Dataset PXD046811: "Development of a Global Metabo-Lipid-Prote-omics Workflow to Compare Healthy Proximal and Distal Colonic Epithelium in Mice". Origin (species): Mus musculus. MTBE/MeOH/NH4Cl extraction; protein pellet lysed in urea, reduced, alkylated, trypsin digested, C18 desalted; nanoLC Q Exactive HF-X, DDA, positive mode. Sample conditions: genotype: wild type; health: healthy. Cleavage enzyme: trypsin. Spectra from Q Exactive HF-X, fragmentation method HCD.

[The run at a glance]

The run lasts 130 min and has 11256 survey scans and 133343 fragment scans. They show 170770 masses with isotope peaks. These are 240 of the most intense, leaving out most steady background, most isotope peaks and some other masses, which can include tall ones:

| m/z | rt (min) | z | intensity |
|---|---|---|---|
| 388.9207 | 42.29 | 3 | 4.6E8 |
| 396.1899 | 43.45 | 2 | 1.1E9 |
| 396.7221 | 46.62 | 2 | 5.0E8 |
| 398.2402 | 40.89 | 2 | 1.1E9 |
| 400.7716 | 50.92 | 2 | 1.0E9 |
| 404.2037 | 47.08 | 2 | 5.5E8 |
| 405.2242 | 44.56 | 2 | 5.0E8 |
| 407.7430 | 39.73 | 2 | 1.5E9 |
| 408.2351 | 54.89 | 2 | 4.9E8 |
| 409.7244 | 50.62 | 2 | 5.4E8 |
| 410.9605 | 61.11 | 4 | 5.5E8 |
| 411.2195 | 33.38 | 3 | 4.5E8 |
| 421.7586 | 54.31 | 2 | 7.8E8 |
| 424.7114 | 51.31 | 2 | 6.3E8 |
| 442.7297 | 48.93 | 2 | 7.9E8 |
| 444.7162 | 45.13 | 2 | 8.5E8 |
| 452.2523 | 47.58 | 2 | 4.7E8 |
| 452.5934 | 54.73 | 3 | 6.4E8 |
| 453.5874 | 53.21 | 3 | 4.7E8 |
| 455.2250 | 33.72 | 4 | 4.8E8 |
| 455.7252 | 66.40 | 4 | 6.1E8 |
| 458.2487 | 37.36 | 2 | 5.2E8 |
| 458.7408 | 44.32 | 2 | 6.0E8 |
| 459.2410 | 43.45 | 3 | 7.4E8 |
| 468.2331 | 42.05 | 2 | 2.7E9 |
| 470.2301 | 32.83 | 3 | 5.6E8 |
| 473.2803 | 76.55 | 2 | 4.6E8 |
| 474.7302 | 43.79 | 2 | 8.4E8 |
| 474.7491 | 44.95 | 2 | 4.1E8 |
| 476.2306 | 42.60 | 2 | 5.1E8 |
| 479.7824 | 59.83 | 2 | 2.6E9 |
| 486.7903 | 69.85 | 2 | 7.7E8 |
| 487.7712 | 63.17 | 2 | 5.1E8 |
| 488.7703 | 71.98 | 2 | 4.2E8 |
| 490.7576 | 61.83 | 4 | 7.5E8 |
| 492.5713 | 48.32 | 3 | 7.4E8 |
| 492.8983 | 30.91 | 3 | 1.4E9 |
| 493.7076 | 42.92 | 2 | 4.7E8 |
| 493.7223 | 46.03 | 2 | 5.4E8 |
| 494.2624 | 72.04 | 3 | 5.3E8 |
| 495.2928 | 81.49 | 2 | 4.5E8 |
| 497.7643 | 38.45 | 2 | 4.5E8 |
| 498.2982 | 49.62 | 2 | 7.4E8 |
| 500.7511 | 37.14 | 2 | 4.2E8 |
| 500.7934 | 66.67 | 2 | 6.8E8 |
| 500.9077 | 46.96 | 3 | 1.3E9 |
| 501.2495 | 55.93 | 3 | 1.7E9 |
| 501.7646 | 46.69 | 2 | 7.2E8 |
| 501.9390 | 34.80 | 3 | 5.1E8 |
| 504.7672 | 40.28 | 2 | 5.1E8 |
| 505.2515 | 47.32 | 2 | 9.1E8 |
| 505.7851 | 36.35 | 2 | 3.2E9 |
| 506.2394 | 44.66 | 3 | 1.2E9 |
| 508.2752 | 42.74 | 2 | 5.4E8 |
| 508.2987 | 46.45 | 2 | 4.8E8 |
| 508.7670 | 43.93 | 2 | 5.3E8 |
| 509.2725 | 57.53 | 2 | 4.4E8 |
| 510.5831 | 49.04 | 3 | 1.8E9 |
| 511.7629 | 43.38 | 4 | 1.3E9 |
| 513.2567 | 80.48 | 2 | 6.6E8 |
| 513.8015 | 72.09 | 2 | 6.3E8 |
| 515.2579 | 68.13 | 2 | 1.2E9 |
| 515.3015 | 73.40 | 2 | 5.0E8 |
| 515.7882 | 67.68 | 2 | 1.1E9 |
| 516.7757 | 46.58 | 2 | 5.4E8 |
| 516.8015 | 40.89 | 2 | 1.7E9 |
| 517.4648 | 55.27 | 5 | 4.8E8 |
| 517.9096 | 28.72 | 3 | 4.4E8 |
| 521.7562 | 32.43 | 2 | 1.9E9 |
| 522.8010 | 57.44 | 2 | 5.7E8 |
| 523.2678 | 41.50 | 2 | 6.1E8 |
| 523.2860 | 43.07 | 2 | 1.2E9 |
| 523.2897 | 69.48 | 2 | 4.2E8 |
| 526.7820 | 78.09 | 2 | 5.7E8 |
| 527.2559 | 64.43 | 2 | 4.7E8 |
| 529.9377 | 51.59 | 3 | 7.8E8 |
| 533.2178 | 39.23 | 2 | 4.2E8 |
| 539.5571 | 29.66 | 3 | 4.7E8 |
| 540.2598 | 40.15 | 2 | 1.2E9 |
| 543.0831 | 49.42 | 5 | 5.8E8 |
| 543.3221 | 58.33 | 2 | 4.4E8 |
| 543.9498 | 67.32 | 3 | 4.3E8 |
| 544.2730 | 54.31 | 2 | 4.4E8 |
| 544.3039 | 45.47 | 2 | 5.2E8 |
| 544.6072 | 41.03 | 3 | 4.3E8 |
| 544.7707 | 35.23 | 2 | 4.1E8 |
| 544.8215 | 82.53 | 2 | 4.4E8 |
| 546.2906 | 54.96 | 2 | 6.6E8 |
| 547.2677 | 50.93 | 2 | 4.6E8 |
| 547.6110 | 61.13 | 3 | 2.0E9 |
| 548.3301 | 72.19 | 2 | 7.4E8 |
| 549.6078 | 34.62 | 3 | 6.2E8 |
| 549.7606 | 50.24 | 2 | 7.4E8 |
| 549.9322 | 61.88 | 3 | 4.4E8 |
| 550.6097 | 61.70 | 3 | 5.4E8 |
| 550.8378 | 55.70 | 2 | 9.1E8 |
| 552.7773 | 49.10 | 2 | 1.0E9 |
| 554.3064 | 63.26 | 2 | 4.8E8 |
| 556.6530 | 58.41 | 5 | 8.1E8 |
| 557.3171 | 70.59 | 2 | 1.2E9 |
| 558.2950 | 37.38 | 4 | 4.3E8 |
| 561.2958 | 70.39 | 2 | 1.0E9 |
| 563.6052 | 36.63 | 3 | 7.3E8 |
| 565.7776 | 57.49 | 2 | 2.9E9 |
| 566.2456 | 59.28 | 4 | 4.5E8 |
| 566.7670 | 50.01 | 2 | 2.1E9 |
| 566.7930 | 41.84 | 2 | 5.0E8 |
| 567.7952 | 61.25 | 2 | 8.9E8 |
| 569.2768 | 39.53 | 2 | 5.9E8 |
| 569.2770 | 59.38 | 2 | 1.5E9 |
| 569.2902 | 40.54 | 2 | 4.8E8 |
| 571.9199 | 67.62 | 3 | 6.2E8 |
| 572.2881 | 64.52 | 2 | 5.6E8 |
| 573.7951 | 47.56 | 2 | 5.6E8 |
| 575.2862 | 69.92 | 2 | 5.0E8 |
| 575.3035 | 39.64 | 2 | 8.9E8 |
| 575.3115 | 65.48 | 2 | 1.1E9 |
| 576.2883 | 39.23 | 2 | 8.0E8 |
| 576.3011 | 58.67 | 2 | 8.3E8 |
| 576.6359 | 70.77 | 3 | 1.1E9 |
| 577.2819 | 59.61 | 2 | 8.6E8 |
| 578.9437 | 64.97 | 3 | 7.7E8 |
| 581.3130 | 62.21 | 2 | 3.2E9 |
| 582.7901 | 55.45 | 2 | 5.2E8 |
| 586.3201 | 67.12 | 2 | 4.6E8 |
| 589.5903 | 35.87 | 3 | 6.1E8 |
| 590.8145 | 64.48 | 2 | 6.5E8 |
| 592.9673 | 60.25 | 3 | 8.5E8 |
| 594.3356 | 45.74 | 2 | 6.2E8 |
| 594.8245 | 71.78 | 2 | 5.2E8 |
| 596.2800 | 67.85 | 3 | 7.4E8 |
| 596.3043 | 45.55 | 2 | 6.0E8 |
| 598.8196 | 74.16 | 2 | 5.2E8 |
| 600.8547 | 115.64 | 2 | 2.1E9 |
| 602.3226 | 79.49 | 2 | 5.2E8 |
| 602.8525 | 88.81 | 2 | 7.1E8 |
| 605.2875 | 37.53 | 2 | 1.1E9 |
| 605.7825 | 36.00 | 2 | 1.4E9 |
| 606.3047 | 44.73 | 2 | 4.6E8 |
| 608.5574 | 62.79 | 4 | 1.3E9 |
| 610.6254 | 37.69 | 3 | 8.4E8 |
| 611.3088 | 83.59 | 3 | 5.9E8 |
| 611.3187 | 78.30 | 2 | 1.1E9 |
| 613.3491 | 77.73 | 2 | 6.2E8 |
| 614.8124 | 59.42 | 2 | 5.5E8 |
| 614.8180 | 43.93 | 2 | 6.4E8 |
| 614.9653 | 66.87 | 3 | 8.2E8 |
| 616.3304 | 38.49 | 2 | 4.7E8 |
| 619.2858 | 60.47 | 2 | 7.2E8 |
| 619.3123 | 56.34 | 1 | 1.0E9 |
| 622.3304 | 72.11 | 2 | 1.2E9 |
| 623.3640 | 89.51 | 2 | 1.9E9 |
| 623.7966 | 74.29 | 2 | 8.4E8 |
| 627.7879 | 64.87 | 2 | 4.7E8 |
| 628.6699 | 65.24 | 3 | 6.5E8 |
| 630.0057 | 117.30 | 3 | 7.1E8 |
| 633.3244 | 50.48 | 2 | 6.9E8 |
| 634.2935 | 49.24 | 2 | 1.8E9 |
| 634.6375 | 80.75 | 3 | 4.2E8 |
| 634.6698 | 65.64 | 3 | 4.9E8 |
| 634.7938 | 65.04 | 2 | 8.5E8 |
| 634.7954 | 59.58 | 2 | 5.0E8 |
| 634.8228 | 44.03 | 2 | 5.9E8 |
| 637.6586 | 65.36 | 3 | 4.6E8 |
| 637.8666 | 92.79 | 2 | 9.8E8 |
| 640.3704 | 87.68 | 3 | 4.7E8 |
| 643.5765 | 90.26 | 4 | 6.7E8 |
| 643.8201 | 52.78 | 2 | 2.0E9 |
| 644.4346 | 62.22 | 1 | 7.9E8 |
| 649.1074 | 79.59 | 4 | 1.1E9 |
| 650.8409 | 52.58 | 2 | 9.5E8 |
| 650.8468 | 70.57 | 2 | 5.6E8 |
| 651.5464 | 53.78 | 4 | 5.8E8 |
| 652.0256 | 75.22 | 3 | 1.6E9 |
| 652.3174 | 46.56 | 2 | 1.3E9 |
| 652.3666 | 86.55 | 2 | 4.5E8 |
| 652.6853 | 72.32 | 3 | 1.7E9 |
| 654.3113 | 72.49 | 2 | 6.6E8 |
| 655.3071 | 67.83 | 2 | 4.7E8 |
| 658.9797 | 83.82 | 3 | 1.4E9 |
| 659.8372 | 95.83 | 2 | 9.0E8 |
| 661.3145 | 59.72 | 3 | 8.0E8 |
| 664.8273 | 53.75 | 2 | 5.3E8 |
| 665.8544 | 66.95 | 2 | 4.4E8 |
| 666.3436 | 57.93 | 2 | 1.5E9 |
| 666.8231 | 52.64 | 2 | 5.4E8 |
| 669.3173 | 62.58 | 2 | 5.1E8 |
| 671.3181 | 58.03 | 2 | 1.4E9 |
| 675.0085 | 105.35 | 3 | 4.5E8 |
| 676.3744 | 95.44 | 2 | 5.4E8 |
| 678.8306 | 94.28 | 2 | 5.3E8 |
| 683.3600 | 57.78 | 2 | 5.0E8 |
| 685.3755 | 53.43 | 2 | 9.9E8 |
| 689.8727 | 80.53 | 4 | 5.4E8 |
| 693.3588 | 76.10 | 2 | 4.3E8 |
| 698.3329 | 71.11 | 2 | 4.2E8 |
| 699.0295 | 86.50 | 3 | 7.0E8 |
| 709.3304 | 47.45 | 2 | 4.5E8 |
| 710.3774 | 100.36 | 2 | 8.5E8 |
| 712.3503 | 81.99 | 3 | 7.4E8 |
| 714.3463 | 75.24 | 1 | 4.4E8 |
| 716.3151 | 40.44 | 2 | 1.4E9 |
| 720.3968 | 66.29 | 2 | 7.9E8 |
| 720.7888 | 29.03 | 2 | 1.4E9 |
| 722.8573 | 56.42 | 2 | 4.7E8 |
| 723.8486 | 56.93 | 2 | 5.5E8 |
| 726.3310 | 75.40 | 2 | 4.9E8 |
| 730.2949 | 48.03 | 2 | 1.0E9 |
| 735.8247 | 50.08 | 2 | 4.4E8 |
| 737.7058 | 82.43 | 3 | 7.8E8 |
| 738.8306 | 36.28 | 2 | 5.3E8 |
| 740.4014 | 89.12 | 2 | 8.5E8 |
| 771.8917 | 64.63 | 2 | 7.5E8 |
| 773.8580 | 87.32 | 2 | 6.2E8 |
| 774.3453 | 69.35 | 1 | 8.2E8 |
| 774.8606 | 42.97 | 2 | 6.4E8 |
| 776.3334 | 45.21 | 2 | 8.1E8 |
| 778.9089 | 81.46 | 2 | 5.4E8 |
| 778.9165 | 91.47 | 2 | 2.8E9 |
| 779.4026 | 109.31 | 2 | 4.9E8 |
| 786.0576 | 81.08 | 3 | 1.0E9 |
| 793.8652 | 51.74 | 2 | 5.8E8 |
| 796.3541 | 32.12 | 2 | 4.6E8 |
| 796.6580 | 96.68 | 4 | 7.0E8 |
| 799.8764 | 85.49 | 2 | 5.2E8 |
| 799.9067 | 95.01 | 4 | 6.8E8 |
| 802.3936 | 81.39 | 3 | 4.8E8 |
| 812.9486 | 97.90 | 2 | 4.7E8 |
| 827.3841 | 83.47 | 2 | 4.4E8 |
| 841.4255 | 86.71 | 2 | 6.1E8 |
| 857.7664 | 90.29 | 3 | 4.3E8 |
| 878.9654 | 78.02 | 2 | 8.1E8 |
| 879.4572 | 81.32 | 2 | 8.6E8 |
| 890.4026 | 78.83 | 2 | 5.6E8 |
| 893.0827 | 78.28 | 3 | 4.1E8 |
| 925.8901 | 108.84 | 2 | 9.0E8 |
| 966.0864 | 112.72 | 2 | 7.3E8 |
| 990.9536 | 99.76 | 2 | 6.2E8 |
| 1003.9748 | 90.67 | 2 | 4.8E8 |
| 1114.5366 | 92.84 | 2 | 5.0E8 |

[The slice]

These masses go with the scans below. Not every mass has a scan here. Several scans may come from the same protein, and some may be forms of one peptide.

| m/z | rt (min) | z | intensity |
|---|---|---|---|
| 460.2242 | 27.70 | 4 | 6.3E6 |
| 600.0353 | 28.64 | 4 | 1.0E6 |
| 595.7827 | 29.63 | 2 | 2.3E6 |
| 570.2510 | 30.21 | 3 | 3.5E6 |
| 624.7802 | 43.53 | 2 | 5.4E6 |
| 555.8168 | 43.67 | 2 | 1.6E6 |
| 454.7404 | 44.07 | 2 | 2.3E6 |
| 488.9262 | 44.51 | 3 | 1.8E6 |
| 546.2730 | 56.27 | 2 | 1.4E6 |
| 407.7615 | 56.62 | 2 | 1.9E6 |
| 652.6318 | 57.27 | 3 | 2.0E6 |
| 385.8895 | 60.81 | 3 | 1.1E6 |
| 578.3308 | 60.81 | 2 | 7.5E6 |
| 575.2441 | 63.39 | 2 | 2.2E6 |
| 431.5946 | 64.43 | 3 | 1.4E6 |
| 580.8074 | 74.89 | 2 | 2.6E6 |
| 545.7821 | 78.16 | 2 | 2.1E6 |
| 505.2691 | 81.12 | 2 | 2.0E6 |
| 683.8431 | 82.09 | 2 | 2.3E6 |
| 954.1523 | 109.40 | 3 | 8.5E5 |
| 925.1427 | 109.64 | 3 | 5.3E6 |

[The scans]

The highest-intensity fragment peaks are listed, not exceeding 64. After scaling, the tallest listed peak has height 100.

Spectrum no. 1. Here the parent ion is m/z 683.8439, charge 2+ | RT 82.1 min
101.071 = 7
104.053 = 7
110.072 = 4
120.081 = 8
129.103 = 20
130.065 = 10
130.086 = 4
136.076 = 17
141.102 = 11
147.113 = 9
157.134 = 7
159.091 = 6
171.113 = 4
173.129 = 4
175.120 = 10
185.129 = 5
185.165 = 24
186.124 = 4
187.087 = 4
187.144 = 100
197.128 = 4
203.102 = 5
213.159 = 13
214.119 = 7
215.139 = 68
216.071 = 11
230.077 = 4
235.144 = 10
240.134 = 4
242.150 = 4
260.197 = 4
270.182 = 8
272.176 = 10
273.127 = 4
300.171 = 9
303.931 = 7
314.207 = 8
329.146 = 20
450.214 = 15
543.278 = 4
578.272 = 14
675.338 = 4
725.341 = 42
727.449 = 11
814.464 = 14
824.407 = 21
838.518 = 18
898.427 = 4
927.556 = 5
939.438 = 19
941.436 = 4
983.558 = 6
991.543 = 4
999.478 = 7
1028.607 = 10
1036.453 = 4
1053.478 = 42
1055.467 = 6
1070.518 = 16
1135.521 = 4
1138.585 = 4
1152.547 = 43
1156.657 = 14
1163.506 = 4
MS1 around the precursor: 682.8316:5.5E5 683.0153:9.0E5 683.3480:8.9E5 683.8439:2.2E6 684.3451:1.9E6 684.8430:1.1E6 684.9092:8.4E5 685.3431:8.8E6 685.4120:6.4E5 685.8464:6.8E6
Proposed peptides:
  TIVNDVFQGSMR (confidence 0.99)
Identified fragments:
imm. Q: 101.07
imm. M: 104.05
imm. F: 120.08
y1: 175.12
internal-IV-CO: 185.17
internal-VN-CO: 186.12
a2: 187.14
b2-H2O: 197.13
internal-IV: 213.16
internal-VN: 214.12
b2: 215.14
internal-ND: 230.08
b3: 314.21
internal-VND: 329.15
y4: 450.21
b5: 543.28
y5: 578.27
y6: 725.34
y7: 824.41
y8: 939.44
y9-NH3: 1036.45
y9: 1053.48
y10-NH3: 1135.52
y10: 1152.55

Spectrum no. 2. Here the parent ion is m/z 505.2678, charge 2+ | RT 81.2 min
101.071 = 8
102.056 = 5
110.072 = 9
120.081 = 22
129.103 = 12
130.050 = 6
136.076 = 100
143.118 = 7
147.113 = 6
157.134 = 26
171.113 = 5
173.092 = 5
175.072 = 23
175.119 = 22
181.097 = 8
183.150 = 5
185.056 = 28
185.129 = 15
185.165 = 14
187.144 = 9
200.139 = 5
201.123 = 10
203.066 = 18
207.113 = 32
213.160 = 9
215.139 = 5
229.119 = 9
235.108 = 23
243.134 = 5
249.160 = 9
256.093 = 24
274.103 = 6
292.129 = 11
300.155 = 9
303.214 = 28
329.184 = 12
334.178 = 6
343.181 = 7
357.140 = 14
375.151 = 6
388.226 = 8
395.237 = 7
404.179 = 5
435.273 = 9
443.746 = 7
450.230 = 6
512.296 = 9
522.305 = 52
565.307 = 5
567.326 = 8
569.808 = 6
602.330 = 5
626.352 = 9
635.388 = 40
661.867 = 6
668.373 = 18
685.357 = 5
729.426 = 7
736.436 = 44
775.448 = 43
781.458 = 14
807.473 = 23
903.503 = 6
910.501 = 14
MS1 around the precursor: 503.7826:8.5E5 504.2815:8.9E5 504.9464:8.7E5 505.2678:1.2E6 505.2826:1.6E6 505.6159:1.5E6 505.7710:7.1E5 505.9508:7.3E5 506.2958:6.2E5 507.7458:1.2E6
Proposed peptides:
  DSATLSFLR (confidence 0.99)
Identified fragments:
imm. F: 120.08
a2: 175.07
y1: 175.12
b2-H2O: 185.06
b2: 203.07
b3-H2O: 256.09
b3: 274.10
b4-H2O: 357.14
b4: 375.15
y7-H2O++: 395.24
y3: 435.27
y4: 522.31
y5: 635.39
y6: 736.44
y7: 807.47

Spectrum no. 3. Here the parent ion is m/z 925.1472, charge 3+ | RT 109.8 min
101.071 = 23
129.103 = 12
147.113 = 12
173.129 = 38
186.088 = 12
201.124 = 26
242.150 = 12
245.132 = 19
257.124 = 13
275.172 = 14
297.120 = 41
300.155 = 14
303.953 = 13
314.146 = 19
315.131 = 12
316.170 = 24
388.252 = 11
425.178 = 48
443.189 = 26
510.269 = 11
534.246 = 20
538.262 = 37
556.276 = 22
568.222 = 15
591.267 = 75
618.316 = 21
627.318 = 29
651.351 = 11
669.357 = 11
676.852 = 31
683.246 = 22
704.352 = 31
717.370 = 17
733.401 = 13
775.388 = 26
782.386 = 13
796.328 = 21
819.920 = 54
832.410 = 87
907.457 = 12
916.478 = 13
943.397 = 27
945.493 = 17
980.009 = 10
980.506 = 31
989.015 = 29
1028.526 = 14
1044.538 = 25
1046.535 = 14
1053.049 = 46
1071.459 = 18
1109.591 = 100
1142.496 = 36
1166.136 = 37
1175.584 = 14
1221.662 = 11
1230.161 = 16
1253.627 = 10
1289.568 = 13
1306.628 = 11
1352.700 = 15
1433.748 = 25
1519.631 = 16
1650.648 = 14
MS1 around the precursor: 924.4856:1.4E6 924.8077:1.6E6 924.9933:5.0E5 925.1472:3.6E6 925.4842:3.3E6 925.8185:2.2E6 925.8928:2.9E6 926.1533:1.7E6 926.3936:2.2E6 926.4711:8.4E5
Proposed peptides:
  EGQQILQQPLPERLDFVC[Carbamidomethyl]SFLQK (confidence 0.99)
Identified fragments:
imm. Q: 101.07
y1-H2O: 129.10
y1: 147.11
internal-GQ: 186.09
internal-QI: 242.15
internal-QQ: 257.12
y2: 275.17
b3-H2O: 297.12
internal-GQQ: 314.15
b3: 315.13
y3: 388.25
b4-H2O: 425.18
b4: 443.19
b5-H2O: 538.26
b5: 556.28
b6-H2O: 651.35
b6: 669.36
y6: 782.39
y13++: 819.92
b8-H2O: 907.46
y15-NH3++: 916.48
y16-H2O++: 980.01
y16-NH3++: 980.51
y16++: 989.02
y8: 1028.53
y17-NH3++: 1044.54
y17++: 1053.05
y18++: 1109.59
y19++: 1166.14
y20++: 1230.16
Probably co-isolated: IVGC[Carbamidomethyl]THITAQTAVLMETLGALGAQC[Carbamidomethyl]R (3+), giving y4 534.25, y5 591.27, y6 704.35, y7 775.39, y8 832.41, y9 945.49, y11 1175.58, b12 1253.63, y12 1306.63, b13 1352.70

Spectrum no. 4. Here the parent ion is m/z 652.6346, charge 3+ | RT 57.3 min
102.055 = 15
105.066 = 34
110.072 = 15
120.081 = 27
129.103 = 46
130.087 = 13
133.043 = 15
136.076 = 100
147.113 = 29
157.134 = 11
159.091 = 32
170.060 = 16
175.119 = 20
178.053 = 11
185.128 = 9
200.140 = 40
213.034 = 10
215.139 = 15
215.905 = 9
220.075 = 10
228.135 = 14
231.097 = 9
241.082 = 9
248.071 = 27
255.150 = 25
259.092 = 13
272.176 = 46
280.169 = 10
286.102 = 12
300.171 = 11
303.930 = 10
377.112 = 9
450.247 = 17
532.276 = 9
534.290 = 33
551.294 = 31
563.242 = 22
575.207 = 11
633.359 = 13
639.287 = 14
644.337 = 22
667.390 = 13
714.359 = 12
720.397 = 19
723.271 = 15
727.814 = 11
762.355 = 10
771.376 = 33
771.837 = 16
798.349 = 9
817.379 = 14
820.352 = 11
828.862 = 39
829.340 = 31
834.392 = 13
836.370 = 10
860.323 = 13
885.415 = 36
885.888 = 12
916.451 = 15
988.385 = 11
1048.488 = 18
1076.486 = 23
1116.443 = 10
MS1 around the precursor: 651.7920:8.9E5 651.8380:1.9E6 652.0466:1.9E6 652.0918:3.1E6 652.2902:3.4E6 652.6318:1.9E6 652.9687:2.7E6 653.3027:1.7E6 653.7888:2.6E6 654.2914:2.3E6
Proposed peptides:
  WLNAQQVQQHC[Carbamidomethyl]PMC[Carbamidomethyl]R (confidence 0.99)
Identified fragments:
imm. H: 110.07
imm. C(cam): 133.04
imm. W: 159.09
y1: 175.12
a2: 272.18
b2: 300.17
y4: 563.24
y5: 723.27
y11-NH3++: 727.81
y12++: 771.84
y13-NH3++: 820.35
y13++: 828.86
y6: 860.32
y14++: 885.42
y7: 988.39
y8: 1116.44

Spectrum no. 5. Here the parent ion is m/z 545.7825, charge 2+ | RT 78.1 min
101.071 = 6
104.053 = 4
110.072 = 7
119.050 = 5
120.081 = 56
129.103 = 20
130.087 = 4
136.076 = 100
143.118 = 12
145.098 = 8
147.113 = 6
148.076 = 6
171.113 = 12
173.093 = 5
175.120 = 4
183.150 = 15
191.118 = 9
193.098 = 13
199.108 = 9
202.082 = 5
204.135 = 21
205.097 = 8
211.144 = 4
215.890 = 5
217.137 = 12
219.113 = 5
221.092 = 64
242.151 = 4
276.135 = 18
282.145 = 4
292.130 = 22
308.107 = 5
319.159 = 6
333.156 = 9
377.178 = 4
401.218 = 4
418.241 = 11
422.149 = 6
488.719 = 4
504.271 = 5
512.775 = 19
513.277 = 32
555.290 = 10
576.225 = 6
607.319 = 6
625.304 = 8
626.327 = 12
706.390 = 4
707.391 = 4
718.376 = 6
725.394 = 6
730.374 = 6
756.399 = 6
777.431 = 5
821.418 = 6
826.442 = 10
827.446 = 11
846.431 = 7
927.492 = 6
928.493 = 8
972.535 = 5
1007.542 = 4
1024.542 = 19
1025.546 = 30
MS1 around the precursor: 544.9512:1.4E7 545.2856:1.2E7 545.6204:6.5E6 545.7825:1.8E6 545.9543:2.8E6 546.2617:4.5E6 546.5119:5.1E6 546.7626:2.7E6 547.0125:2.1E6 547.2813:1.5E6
Proposed peptides:
  MLQDLLSDR (confidence 0.75)
  another sequence or form (confidence 0.25)
Identified fragments:
imm. Q: 101.07
imm. M: 104.05
y1: 175.12
a2: 217.14
y3: 377.18
y6: 718.38
y7: 846.43
Probably co-isolated: YGAFGLPTTVAHVDGK (3+), giving y1 147.11, y2 204.14, b2 221.09, b3 292.13, y3 319.16, y5 555.29, y6 626.33, y7 725.39, y8 826.44, y9 927.49, y10 1024.54

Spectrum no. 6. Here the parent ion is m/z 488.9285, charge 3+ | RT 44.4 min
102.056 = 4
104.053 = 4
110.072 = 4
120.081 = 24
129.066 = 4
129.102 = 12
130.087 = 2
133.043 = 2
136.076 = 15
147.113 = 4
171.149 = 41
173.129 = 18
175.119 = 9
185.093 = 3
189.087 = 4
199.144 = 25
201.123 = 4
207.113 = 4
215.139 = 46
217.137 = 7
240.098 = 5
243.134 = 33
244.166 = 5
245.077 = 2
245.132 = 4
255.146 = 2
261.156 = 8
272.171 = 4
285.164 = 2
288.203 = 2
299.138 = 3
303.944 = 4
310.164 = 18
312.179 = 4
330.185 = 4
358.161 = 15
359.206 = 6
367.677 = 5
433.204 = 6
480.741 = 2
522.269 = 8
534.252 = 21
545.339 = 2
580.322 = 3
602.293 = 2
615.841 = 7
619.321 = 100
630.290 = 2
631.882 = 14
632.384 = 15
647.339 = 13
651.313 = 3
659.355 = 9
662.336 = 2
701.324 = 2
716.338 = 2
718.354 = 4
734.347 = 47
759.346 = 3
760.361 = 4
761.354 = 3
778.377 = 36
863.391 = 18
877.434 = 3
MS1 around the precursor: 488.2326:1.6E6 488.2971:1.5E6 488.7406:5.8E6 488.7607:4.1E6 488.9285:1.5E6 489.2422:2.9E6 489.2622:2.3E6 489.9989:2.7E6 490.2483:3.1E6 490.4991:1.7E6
Proposed peptides:
  FSALEEKDKELR (confidence 0.90)
Identified fragments:
imm. E: 102.06
imm. F: 120.08
y1: 175.12
a2: 207.11
y2: 288.20
y4: 545.34
y9++: 580.32
y10++: 615.84
y11++: 659.36
Probably co-isolated: VVMITGDNK (2+), giving y1 147.11, b2 199.14, y2 261.16, b3 330.19, y4 433.20, y5 534.25, y6 647.34, y7 778.38

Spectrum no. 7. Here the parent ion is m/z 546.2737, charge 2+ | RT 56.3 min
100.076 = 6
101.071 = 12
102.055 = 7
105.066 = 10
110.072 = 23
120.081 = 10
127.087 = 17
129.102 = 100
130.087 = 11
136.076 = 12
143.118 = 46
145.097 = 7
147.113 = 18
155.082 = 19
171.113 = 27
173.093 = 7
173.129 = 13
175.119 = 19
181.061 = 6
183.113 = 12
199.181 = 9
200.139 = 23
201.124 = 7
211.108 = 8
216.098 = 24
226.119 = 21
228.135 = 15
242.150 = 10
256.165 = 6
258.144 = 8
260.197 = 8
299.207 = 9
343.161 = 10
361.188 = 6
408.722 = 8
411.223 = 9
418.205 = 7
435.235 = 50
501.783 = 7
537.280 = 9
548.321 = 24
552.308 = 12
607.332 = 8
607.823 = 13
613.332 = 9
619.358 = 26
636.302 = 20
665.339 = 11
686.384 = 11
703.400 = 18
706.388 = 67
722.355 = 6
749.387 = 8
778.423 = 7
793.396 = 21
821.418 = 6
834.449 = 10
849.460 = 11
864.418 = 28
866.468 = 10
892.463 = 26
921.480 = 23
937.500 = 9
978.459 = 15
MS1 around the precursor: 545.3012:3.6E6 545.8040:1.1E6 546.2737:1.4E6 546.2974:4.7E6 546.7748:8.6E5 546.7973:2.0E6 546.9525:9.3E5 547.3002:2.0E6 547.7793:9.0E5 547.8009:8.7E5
Proposed peptides:
  LNDLSC[Carbamidomethyl]ELK (confidence 0.99)
Identified fragments:
imm. E: 102.06
y1-H2O: 129.10
y1-NH3: 130.09
y1: 147.11
a2: 200.14
b2-NH3: 211.11
b2: 228.14
y2: 260.20
b3: 343.16
y5: 636.30
y6: 749.39
y7: 864.42
y8: 978.46
Probably co-isolated: AAVAIQSQFR (2+), giving y1 175.12, b3 242.15, y4 537.28, y5 665.34, y6 778.42, y7 849.46

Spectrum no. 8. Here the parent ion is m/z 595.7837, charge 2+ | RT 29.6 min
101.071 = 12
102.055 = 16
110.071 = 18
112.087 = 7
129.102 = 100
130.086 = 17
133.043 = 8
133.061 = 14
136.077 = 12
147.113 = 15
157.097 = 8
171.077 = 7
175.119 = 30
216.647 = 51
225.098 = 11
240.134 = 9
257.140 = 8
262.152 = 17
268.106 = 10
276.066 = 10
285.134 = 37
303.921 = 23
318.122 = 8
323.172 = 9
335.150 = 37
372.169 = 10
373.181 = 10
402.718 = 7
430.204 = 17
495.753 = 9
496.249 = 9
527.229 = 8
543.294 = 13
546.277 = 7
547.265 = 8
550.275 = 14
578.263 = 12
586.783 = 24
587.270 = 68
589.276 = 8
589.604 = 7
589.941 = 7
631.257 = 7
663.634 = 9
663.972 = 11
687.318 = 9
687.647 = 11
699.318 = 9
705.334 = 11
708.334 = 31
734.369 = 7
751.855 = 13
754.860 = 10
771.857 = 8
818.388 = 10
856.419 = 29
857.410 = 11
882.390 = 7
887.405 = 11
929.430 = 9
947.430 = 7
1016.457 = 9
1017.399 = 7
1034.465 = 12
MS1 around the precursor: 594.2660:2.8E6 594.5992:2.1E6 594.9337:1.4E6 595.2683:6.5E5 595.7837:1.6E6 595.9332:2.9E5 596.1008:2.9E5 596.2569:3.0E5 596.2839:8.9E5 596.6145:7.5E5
Proposed peptides:
  RSEGLPSEC[Carbamidomethyl]R (confidence 0.99)
Identified fragments:
imm. E: 102.06
imm. R-NH3: 112.09
imm. C(cam): 133.04
y1: 175.12
y2-NH3: 318.12
y2: 335.15
b3: 373.18
b4: 430.20
b5: 543.29
p-H2O++: 586.78
p-NH3++: 587.27
y5-NH3: 631.26
y7: 818.39
b8: 856.42
y8-H2O: 929.43
y8: 947.43
b9: 1016.46
y9: 1034.47

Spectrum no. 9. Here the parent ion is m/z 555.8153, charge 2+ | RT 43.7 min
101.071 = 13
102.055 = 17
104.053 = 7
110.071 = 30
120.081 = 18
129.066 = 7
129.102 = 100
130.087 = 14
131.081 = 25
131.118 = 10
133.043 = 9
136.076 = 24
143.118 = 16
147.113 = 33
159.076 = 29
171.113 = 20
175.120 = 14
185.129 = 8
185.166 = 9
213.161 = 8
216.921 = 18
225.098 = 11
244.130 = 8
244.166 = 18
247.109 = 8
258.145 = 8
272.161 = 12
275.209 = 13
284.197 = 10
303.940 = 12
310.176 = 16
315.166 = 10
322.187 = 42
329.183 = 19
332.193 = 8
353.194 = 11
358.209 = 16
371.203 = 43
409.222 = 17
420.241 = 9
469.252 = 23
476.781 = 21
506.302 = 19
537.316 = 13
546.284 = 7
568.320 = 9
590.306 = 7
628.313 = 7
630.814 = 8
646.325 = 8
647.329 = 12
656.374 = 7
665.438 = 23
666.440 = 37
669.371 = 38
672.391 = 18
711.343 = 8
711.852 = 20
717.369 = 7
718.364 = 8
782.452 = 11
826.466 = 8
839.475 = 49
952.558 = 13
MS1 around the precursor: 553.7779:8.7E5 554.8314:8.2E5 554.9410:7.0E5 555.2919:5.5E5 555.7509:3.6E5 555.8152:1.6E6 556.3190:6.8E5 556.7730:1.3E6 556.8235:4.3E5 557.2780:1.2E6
Proposed peptides:
  SALGITVHQGK (confidence 0.99)
Identified fragments:
imm. Q: 101.07
imm. H: 110.07
y1-H2O: 129.10
y1-NH3: 130.09
a2: 131.08
y1: 147.11
b2: 159.08
a3: 244.17
b3: 272.16
internal-LGI: 284.20
y3-NH3: 315.17
b4: 329.18
y3: 332.19
y8++: 420.24
y4: 469.25
y9++: 476.78
y5: 568.32
y6: 669.37
y7: 782.45
y8: 839.48
y9: 952.56

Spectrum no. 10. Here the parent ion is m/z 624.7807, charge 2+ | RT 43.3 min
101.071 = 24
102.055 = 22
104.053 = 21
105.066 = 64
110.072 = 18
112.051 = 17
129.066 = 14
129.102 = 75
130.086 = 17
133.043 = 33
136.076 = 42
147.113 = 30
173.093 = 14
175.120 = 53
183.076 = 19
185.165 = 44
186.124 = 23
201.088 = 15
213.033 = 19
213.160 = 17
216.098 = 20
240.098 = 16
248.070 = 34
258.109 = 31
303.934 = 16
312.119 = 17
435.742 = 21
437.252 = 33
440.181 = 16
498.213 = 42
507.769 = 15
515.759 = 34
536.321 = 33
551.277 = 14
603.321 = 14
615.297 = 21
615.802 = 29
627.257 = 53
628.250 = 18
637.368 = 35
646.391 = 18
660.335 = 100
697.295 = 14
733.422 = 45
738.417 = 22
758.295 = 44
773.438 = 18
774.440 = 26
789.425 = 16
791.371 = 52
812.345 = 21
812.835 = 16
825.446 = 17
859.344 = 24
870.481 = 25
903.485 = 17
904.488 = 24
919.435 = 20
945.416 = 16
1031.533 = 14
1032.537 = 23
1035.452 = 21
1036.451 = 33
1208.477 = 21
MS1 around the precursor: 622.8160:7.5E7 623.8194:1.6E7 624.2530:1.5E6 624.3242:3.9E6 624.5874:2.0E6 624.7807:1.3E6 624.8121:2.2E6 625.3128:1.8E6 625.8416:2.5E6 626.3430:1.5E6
Proposed peptides:
  EAEQMGGELER (confidence 0.99)
Identified fragments:
imm. Q: 101.07
a1: 102.06
imm. M: 104.05
a2: 173.09
y1: 175.12
b2-H2O: 183.08
b2: 201.09
b3-H2O: 312.12
b4-H2O: 440.18
y5: 603.32
b6-H2O: 628.25
y6: 660.34
y7: 791.37
y8: 919.44
b9: 945.42
Probably co-isolated: SC[Carbamidomethyl]TEGKGEYTMEYC[Carbamidomethyl]R (3+), giving b2 248.07, y3 498.21, y4 627.26, y5 758.30, y6 859.34, y9 1208.48

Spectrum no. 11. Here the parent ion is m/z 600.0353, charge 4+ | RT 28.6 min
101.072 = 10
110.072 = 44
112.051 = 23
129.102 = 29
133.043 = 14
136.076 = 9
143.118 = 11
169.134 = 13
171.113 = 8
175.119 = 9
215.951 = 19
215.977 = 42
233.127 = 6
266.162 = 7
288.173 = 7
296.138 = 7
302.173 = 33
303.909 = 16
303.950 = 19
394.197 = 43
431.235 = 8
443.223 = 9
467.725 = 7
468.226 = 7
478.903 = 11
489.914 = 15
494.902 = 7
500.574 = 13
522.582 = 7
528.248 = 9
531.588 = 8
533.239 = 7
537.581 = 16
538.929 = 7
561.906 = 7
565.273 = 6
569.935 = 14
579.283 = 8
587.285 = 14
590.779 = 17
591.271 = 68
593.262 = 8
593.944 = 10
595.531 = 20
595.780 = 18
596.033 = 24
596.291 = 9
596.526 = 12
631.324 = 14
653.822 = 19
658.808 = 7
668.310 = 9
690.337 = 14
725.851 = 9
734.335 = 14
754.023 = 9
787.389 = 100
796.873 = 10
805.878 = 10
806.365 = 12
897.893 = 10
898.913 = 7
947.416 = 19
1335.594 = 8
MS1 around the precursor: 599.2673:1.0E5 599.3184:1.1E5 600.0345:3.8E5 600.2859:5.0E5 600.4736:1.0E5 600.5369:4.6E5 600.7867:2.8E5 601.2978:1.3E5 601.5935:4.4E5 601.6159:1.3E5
Proposed peptides:
  HKLSHSDEKPYQC[Carbamidomethyl]PVC[Carbamidomethyl]QQR (confidence 0.99)
Identified fragments:
imm. Q: 101.07
imm. H: 110.07
imm. C(cam): 133.04
imm. Y: 136.08
y1: 175.12
b2: 266.16
y4++: 296.14
b5++: 302.17
y6++: 394.20
y3: 431.24
b8++: 467.73
b8++ M+1: 468.23
y12+++: 531.59
b13+++: 537.58
b14+++: 569.94
y4: 591.27
p-H2O++++: 595.53
p-NH3++++: 595.78
p-NH3++++ M+1: 596.03
y10++: 668.31
y5: 690.34
b12++: 725.85
y18+++: 754.02
y6: 787.39
y12++: 796.87
b13++: 805.88
y14++: 897.89
y7: 947.42
y10: 1335.59

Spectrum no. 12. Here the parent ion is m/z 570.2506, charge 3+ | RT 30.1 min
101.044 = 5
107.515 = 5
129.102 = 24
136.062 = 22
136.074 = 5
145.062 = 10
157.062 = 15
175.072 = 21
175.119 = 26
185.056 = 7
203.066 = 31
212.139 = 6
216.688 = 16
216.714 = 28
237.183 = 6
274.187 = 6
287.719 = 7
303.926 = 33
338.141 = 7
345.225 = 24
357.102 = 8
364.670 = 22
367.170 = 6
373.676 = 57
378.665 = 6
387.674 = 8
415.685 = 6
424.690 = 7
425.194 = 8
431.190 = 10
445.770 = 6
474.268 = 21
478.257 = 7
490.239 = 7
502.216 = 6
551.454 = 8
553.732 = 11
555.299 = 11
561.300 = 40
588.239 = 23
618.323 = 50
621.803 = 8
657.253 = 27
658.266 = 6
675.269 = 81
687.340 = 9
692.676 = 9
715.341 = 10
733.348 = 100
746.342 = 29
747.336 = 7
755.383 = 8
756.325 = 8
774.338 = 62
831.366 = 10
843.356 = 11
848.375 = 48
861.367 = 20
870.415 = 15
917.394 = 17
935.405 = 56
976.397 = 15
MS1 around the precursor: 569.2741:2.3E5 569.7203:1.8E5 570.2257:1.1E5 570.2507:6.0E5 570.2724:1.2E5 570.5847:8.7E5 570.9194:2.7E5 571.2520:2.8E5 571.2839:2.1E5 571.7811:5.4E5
Proposed peptides:
  DSGRGDSVSDN[Deamidated]GSEAVR (confidence 0.99)
Identified fragments:
internal-SG: 145.06
a2: 175.07
y1: 175.12
b2-H2O: 185.06
b2: 203.07
y2: 274.19
b7++: 338.14
y3: 345.23
b8-H2O++: 378.67
b8++: 387.67
y8-H2O++: 415.69
y8++: 424.69
b9++: 431.19
y4: 474.27
y5: 561.30
b6: 588.24
y6: 618.32
b7-H2O: 657.25
b7: 675.27
y7-H2O: 715.34
y7: 733.35
a8: 746.34
b8-H2O: 756.33
b8: 774.34
b9-H2O: 843.36
y8: 848.38
b9: 861.37
y9-H2O: 917.39
y9: 935.41
b10: 976.40

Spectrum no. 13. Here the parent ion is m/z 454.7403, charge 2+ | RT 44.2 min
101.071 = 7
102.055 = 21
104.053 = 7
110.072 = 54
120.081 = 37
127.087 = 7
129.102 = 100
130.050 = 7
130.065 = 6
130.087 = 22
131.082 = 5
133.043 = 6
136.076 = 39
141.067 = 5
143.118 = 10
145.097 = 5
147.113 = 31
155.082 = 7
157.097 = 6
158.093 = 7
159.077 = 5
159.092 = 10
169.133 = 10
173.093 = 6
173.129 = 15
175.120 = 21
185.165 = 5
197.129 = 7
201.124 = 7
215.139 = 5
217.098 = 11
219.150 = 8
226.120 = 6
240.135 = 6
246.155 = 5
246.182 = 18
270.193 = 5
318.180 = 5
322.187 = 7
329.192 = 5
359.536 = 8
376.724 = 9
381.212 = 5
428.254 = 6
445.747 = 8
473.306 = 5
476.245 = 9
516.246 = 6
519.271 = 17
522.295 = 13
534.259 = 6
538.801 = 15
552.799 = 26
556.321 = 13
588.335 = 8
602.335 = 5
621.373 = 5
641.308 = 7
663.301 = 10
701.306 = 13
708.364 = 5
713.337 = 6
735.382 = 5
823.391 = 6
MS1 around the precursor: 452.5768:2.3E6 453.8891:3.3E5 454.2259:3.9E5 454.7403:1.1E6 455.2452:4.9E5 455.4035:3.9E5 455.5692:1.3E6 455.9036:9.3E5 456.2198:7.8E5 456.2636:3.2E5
Proposed peptides:
  [Acetyl]-SEKFEVK (confidence 0.99)
Identified fragments:
a1: 102.06
imm. F: 120.08
y1-H2O: 129.10
b1: 130.05
y1-NH3: 130.09
y1: 147.11
y2: 246.18
y6-H2O++: 381.21
b4-H2O: 516.25
y4: 522.30
b4: 534.26
b5: 663.30

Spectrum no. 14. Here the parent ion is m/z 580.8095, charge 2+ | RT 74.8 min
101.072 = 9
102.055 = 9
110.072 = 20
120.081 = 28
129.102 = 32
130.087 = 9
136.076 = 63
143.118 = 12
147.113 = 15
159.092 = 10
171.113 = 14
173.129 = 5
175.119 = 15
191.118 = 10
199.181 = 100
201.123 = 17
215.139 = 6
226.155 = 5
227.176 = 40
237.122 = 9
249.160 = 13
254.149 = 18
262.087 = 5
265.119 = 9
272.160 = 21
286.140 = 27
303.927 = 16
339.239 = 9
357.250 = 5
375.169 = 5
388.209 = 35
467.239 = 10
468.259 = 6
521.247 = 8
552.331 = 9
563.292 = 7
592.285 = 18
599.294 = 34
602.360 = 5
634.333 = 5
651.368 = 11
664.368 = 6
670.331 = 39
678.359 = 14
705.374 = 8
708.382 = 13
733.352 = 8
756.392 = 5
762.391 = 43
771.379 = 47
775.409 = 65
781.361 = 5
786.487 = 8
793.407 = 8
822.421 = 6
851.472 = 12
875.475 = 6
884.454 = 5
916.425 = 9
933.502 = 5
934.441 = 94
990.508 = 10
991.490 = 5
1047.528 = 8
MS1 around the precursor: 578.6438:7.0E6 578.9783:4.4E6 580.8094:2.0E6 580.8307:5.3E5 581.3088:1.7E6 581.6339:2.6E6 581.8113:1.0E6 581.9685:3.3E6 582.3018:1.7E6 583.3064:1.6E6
Proposed peptides:
  LIYTAGGYFR (confidence 0.99)
Identified fragments:
imm. F: 120.08
imm. Y: 136.08
y1: 175.12
a2: 199.18
b2: 227.18
internal-YT-CO: 237.12
internal-YT: 265.12
y3-H2O: 467.24
y5: 599.29
y6: 670.33
y7: 771.38
y8-H2O: 916.43
y8: 934.44
y9: 1047.53

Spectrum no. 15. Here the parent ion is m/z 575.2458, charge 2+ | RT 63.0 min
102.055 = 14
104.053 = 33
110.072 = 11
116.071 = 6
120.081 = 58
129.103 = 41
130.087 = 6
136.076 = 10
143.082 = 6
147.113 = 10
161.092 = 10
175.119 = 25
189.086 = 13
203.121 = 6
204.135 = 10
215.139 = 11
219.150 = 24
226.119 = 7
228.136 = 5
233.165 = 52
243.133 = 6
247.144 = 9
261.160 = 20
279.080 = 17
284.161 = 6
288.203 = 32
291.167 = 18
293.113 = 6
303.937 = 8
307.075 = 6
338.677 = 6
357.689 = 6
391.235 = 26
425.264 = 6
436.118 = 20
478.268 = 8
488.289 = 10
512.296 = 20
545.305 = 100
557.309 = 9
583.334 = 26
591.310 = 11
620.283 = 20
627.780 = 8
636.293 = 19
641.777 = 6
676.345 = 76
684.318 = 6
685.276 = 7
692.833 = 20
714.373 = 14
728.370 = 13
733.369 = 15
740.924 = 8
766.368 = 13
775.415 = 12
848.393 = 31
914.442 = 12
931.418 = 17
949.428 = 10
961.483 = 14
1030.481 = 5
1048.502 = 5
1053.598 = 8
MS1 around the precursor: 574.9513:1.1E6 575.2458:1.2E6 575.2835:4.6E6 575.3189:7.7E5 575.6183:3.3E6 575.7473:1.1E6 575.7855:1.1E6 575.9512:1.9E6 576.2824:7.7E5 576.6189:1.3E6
Proposed peptides: no peptide assigned

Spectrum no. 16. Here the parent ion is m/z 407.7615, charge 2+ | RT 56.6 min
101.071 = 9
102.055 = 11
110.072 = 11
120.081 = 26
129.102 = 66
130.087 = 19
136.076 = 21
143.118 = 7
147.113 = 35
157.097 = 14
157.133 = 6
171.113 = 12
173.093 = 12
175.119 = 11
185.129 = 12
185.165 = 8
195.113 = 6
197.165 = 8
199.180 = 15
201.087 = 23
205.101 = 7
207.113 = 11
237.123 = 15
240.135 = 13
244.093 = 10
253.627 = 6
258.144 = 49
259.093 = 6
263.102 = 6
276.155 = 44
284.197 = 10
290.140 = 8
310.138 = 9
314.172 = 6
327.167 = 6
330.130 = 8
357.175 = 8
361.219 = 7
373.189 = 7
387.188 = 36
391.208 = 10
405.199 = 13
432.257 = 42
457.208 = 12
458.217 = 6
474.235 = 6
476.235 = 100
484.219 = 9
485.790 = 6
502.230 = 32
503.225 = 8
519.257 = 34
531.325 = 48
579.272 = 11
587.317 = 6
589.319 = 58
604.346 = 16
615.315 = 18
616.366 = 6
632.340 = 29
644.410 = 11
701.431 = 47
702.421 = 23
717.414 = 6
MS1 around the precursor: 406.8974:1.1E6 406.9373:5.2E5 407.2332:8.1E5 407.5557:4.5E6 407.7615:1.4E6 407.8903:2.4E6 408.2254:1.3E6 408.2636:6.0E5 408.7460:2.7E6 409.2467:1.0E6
Proposed peptides:
  IGLVGLSR (confidence 0.98)
Identified fragments:
a2: 143.12
b2: 171.11
y1: 175.12
b3: 284.20
y4: 432.26
y5: 531.33
y6: 644.41
y7: 701.43

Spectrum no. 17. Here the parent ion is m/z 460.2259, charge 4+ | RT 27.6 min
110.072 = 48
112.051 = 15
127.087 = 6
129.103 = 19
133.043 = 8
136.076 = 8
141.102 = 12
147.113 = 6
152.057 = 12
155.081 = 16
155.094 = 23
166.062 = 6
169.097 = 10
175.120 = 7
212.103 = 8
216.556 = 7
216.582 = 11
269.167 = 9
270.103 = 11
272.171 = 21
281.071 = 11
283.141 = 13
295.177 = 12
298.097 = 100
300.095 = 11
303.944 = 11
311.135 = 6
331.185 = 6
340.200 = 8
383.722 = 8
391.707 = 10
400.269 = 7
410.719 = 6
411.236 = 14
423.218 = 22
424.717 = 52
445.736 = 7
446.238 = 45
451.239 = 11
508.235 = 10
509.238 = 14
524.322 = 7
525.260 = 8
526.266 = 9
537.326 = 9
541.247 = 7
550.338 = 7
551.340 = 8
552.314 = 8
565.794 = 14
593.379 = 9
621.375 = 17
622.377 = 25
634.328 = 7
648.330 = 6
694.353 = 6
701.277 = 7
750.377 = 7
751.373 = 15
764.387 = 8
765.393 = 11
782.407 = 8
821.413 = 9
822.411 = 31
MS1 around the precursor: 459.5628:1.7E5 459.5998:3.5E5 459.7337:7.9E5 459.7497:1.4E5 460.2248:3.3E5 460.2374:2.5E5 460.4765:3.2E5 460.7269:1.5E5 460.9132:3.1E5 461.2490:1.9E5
Proposed peptides:
  RRPQLDKDQC[Carbamidomethyl]AYC[Carbamidomethyl]K (confidence 0.90)
Identified fragments:
y1-H2O: 129.10
imm. C(cam): 133.04
imm. Y: 136.08
y1: 147.11
b6++: 383.72
y12+++: 509.24
y4: 541.25
y5: 701.28

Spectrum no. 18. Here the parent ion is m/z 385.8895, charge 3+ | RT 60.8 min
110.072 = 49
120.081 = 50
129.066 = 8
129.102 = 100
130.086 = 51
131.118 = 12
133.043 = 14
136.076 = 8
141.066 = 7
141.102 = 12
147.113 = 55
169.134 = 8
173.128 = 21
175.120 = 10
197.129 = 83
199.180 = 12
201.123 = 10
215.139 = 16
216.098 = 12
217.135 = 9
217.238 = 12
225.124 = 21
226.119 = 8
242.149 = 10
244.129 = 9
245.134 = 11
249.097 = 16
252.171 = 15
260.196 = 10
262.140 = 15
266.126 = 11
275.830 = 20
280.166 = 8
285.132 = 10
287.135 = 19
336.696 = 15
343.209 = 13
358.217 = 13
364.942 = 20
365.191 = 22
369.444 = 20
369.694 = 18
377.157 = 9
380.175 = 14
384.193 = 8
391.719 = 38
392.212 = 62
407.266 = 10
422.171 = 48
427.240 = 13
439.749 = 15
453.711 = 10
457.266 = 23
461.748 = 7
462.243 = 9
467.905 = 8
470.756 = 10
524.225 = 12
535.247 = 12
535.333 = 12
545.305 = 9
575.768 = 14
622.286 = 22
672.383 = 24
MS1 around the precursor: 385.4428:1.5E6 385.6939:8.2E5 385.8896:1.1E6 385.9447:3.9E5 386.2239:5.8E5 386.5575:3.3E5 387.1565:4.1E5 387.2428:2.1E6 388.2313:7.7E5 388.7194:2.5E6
Proposed peptides:
  ELLQHQFLK (confidence 0.99)
Identified fragments:
imm. H: 110.07
imm. F: 120.08
y1-H2O: 129.10
y1-NH3: 130.09
y1: 147.11
a2: 215.14
b2-H2O: 225.12
y2: 260.20
y5++: 336.70
y6-NH3++: 392.21
y3: 407.27
y7++: 457.27
y5: 672.38

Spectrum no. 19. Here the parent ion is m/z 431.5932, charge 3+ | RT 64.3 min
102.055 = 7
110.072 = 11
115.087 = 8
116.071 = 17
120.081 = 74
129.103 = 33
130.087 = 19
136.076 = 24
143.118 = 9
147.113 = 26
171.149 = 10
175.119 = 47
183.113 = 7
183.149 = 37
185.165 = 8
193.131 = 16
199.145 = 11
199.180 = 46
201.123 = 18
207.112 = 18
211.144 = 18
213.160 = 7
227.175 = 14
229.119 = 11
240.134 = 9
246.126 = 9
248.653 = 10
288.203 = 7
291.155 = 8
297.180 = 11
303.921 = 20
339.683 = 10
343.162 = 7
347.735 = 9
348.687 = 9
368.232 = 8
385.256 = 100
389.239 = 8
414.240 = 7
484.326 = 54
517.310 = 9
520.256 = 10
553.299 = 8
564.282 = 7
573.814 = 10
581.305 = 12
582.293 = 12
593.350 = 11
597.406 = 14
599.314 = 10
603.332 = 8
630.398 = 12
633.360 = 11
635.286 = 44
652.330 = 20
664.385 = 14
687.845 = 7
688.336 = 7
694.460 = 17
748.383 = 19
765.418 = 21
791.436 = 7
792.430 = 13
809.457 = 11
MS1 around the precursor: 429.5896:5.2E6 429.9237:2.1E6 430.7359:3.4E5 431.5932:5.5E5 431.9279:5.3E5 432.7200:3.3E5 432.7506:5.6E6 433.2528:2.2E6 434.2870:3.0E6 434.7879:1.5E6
Proposed peptides:
  QKAGVDPLVPLR (confidence 0.99)
Identified fragments:
b2-H2O++: 120.08
y1: 175.12
internal-PL-CO: 183.15
internal-LV-CO: 185.17
y3++: 193.13
internal-PL: 211.14
internal-LV: 213.16
b2-NH3: 240.13
y2: 288.20
b6-H2O++: 291.16
b7-H2O++: 339.68
internal-AGVD: 343.16
y6++: 347.74
b7++: 348.69
y3-NH3: 368.23
y3: 385.26
y4: 484.33
b6-H2O: 581.31
b6-NH3: 582.29
y5: 597.41
b6: 599.31
y6: 694.46
b8-H2O: 791.44
b8-NH3: 792.43
b8: 809.46

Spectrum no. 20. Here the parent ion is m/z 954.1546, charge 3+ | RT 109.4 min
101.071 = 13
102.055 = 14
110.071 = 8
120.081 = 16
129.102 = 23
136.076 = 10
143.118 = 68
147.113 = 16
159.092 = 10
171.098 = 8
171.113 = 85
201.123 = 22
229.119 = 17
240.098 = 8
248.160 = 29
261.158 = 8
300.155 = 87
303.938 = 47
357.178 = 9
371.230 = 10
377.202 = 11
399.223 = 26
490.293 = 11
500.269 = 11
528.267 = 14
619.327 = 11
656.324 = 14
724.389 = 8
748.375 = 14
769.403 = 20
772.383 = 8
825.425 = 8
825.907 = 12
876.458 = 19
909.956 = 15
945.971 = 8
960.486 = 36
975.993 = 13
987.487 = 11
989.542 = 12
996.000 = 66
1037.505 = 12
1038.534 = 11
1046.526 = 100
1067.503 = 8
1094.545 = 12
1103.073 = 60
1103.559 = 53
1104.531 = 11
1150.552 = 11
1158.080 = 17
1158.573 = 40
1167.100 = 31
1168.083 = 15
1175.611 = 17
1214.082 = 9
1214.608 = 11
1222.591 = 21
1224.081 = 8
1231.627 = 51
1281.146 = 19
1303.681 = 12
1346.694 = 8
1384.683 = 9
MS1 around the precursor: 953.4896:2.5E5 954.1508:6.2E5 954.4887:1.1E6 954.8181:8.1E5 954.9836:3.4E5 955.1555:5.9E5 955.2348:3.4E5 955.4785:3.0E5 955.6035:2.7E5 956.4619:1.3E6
Proposed peptides:
  GLEVEQLTATC[Carbamidomethyl]QNLQWLKEELETK (confidence 0.99)
Identified fragments:
imm. Q: 101.07
imm. E: 102.06
y1-H2O: 129.10
a2: 143.12
y1: 147.11
imm. W: 159.09
b2: 171.11
internal-EV-CO: 201.12
internal-EV: 229.12
y2: 248.16
b3: 300.16
internal-VEQ: 357.18
a4: 371.23
y3: 377.20
b4: 399.22
y4: 490.29
a5: 500.27
b5: 528.27
y5: 619.33
b6: 656.32
y6: 748.38
b7: 769.40
y7: 876.46
y14++: 909.96
y15++: 960.49
y16-NH3++: 987.49
y8: 989.54
y16++: 996.00
y17-H2O++: 1037.51
y17++: 1046.53
y18-NH3++: 1094.55
y18++: 1103.07
y19-H2O++: 1158.08
y19-NH3++: 1158.57
y19++: 1167.10
y9: 1175.61
y20-H2O++: 1222.59
y20++: 1231.63
y21++: 1281.15
y10: 1303.68

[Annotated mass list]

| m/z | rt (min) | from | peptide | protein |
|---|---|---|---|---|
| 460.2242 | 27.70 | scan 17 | RRPQLDKDQC[Carbamidomethyl]AYC[Carbamidomethyl]K | gag-pro-pol |
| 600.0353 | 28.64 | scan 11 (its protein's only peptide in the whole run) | HKLSHSDEKPYQC[Carbamidomethyl]PVC[Carbamidomethyl]QQR | Maz (rests on one peptide) |
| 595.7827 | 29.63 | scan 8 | RSEGLPSEC[Carbamidomethyl]R | Hopx |
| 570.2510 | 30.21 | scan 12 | DSGRGDSVSDN[Deamidated]GSEAVR | Pdcd4 |
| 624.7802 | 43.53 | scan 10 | EAEQMGGELER | Numa1 |
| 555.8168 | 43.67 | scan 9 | SALGITVHQGK | Keap1 |
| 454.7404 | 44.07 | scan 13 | [Acetyl]-SEKFEVK | Lgals2 |
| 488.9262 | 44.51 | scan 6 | FSALEEKDKELR | Pde4dip |
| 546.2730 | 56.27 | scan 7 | LNDLSC[Carbamidomethyl]ELK | Pde4dip |
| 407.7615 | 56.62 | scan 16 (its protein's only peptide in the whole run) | IGLVGLSR | Or52ae9 (rests on one peptide) |
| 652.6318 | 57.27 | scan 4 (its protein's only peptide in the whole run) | WLNAQQVQQHC[Carbamidomethyl]PMC[Carbamidomethyl]R | Anapc11 (rests on one peptide) |
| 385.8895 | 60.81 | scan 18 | ELLQHQFLK | Pak1 |
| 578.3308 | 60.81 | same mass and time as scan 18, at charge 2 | ELLQHQFLK | Pak1 |
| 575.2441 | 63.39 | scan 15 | unknown | - |
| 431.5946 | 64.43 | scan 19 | QKAGVDPLVPLR | Nagk |
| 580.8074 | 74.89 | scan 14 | LIYTAGGYFR | Keap1 |
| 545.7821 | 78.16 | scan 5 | MLQDLLSDR (uncertain) | Pde4dip, if the peptide is right |
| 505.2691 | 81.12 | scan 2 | DSATLSFLR | Ugt1a6 |
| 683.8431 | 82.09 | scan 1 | TIVNDVFQGSMR | Usp39 |
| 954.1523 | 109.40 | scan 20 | GLEVEQLTATC[Carbamidomethyl]QNLQWLKEELETK | Pde4dip |
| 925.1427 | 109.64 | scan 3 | EGQQILQQPLPERLDFVC[Carbamidomethyl]SFLQK | Numa1 |

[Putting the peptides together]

- Scans 3 and 10: 2 peptides of Nuclear mitotic apparatus protein 1 (Numa1, E9Q7G0). These scans cover residues 48-70 and 960-970 of its 2094 residues.
- Scans 6, 7 and 20: 3 peptides of Myomegalin (Pde4dip, Q80YT7). These scans cover residues 262-270, 496-507 and 545-568 of its 2224 residues. Scan 5 may belong here too.
- Scans 9 and 14: 2 peptides of Kelch-like ECH-associated protein 1 (Keap1, Q9Z2X8). These scans cover residues 327-336 and 555-565 of its 624 residues.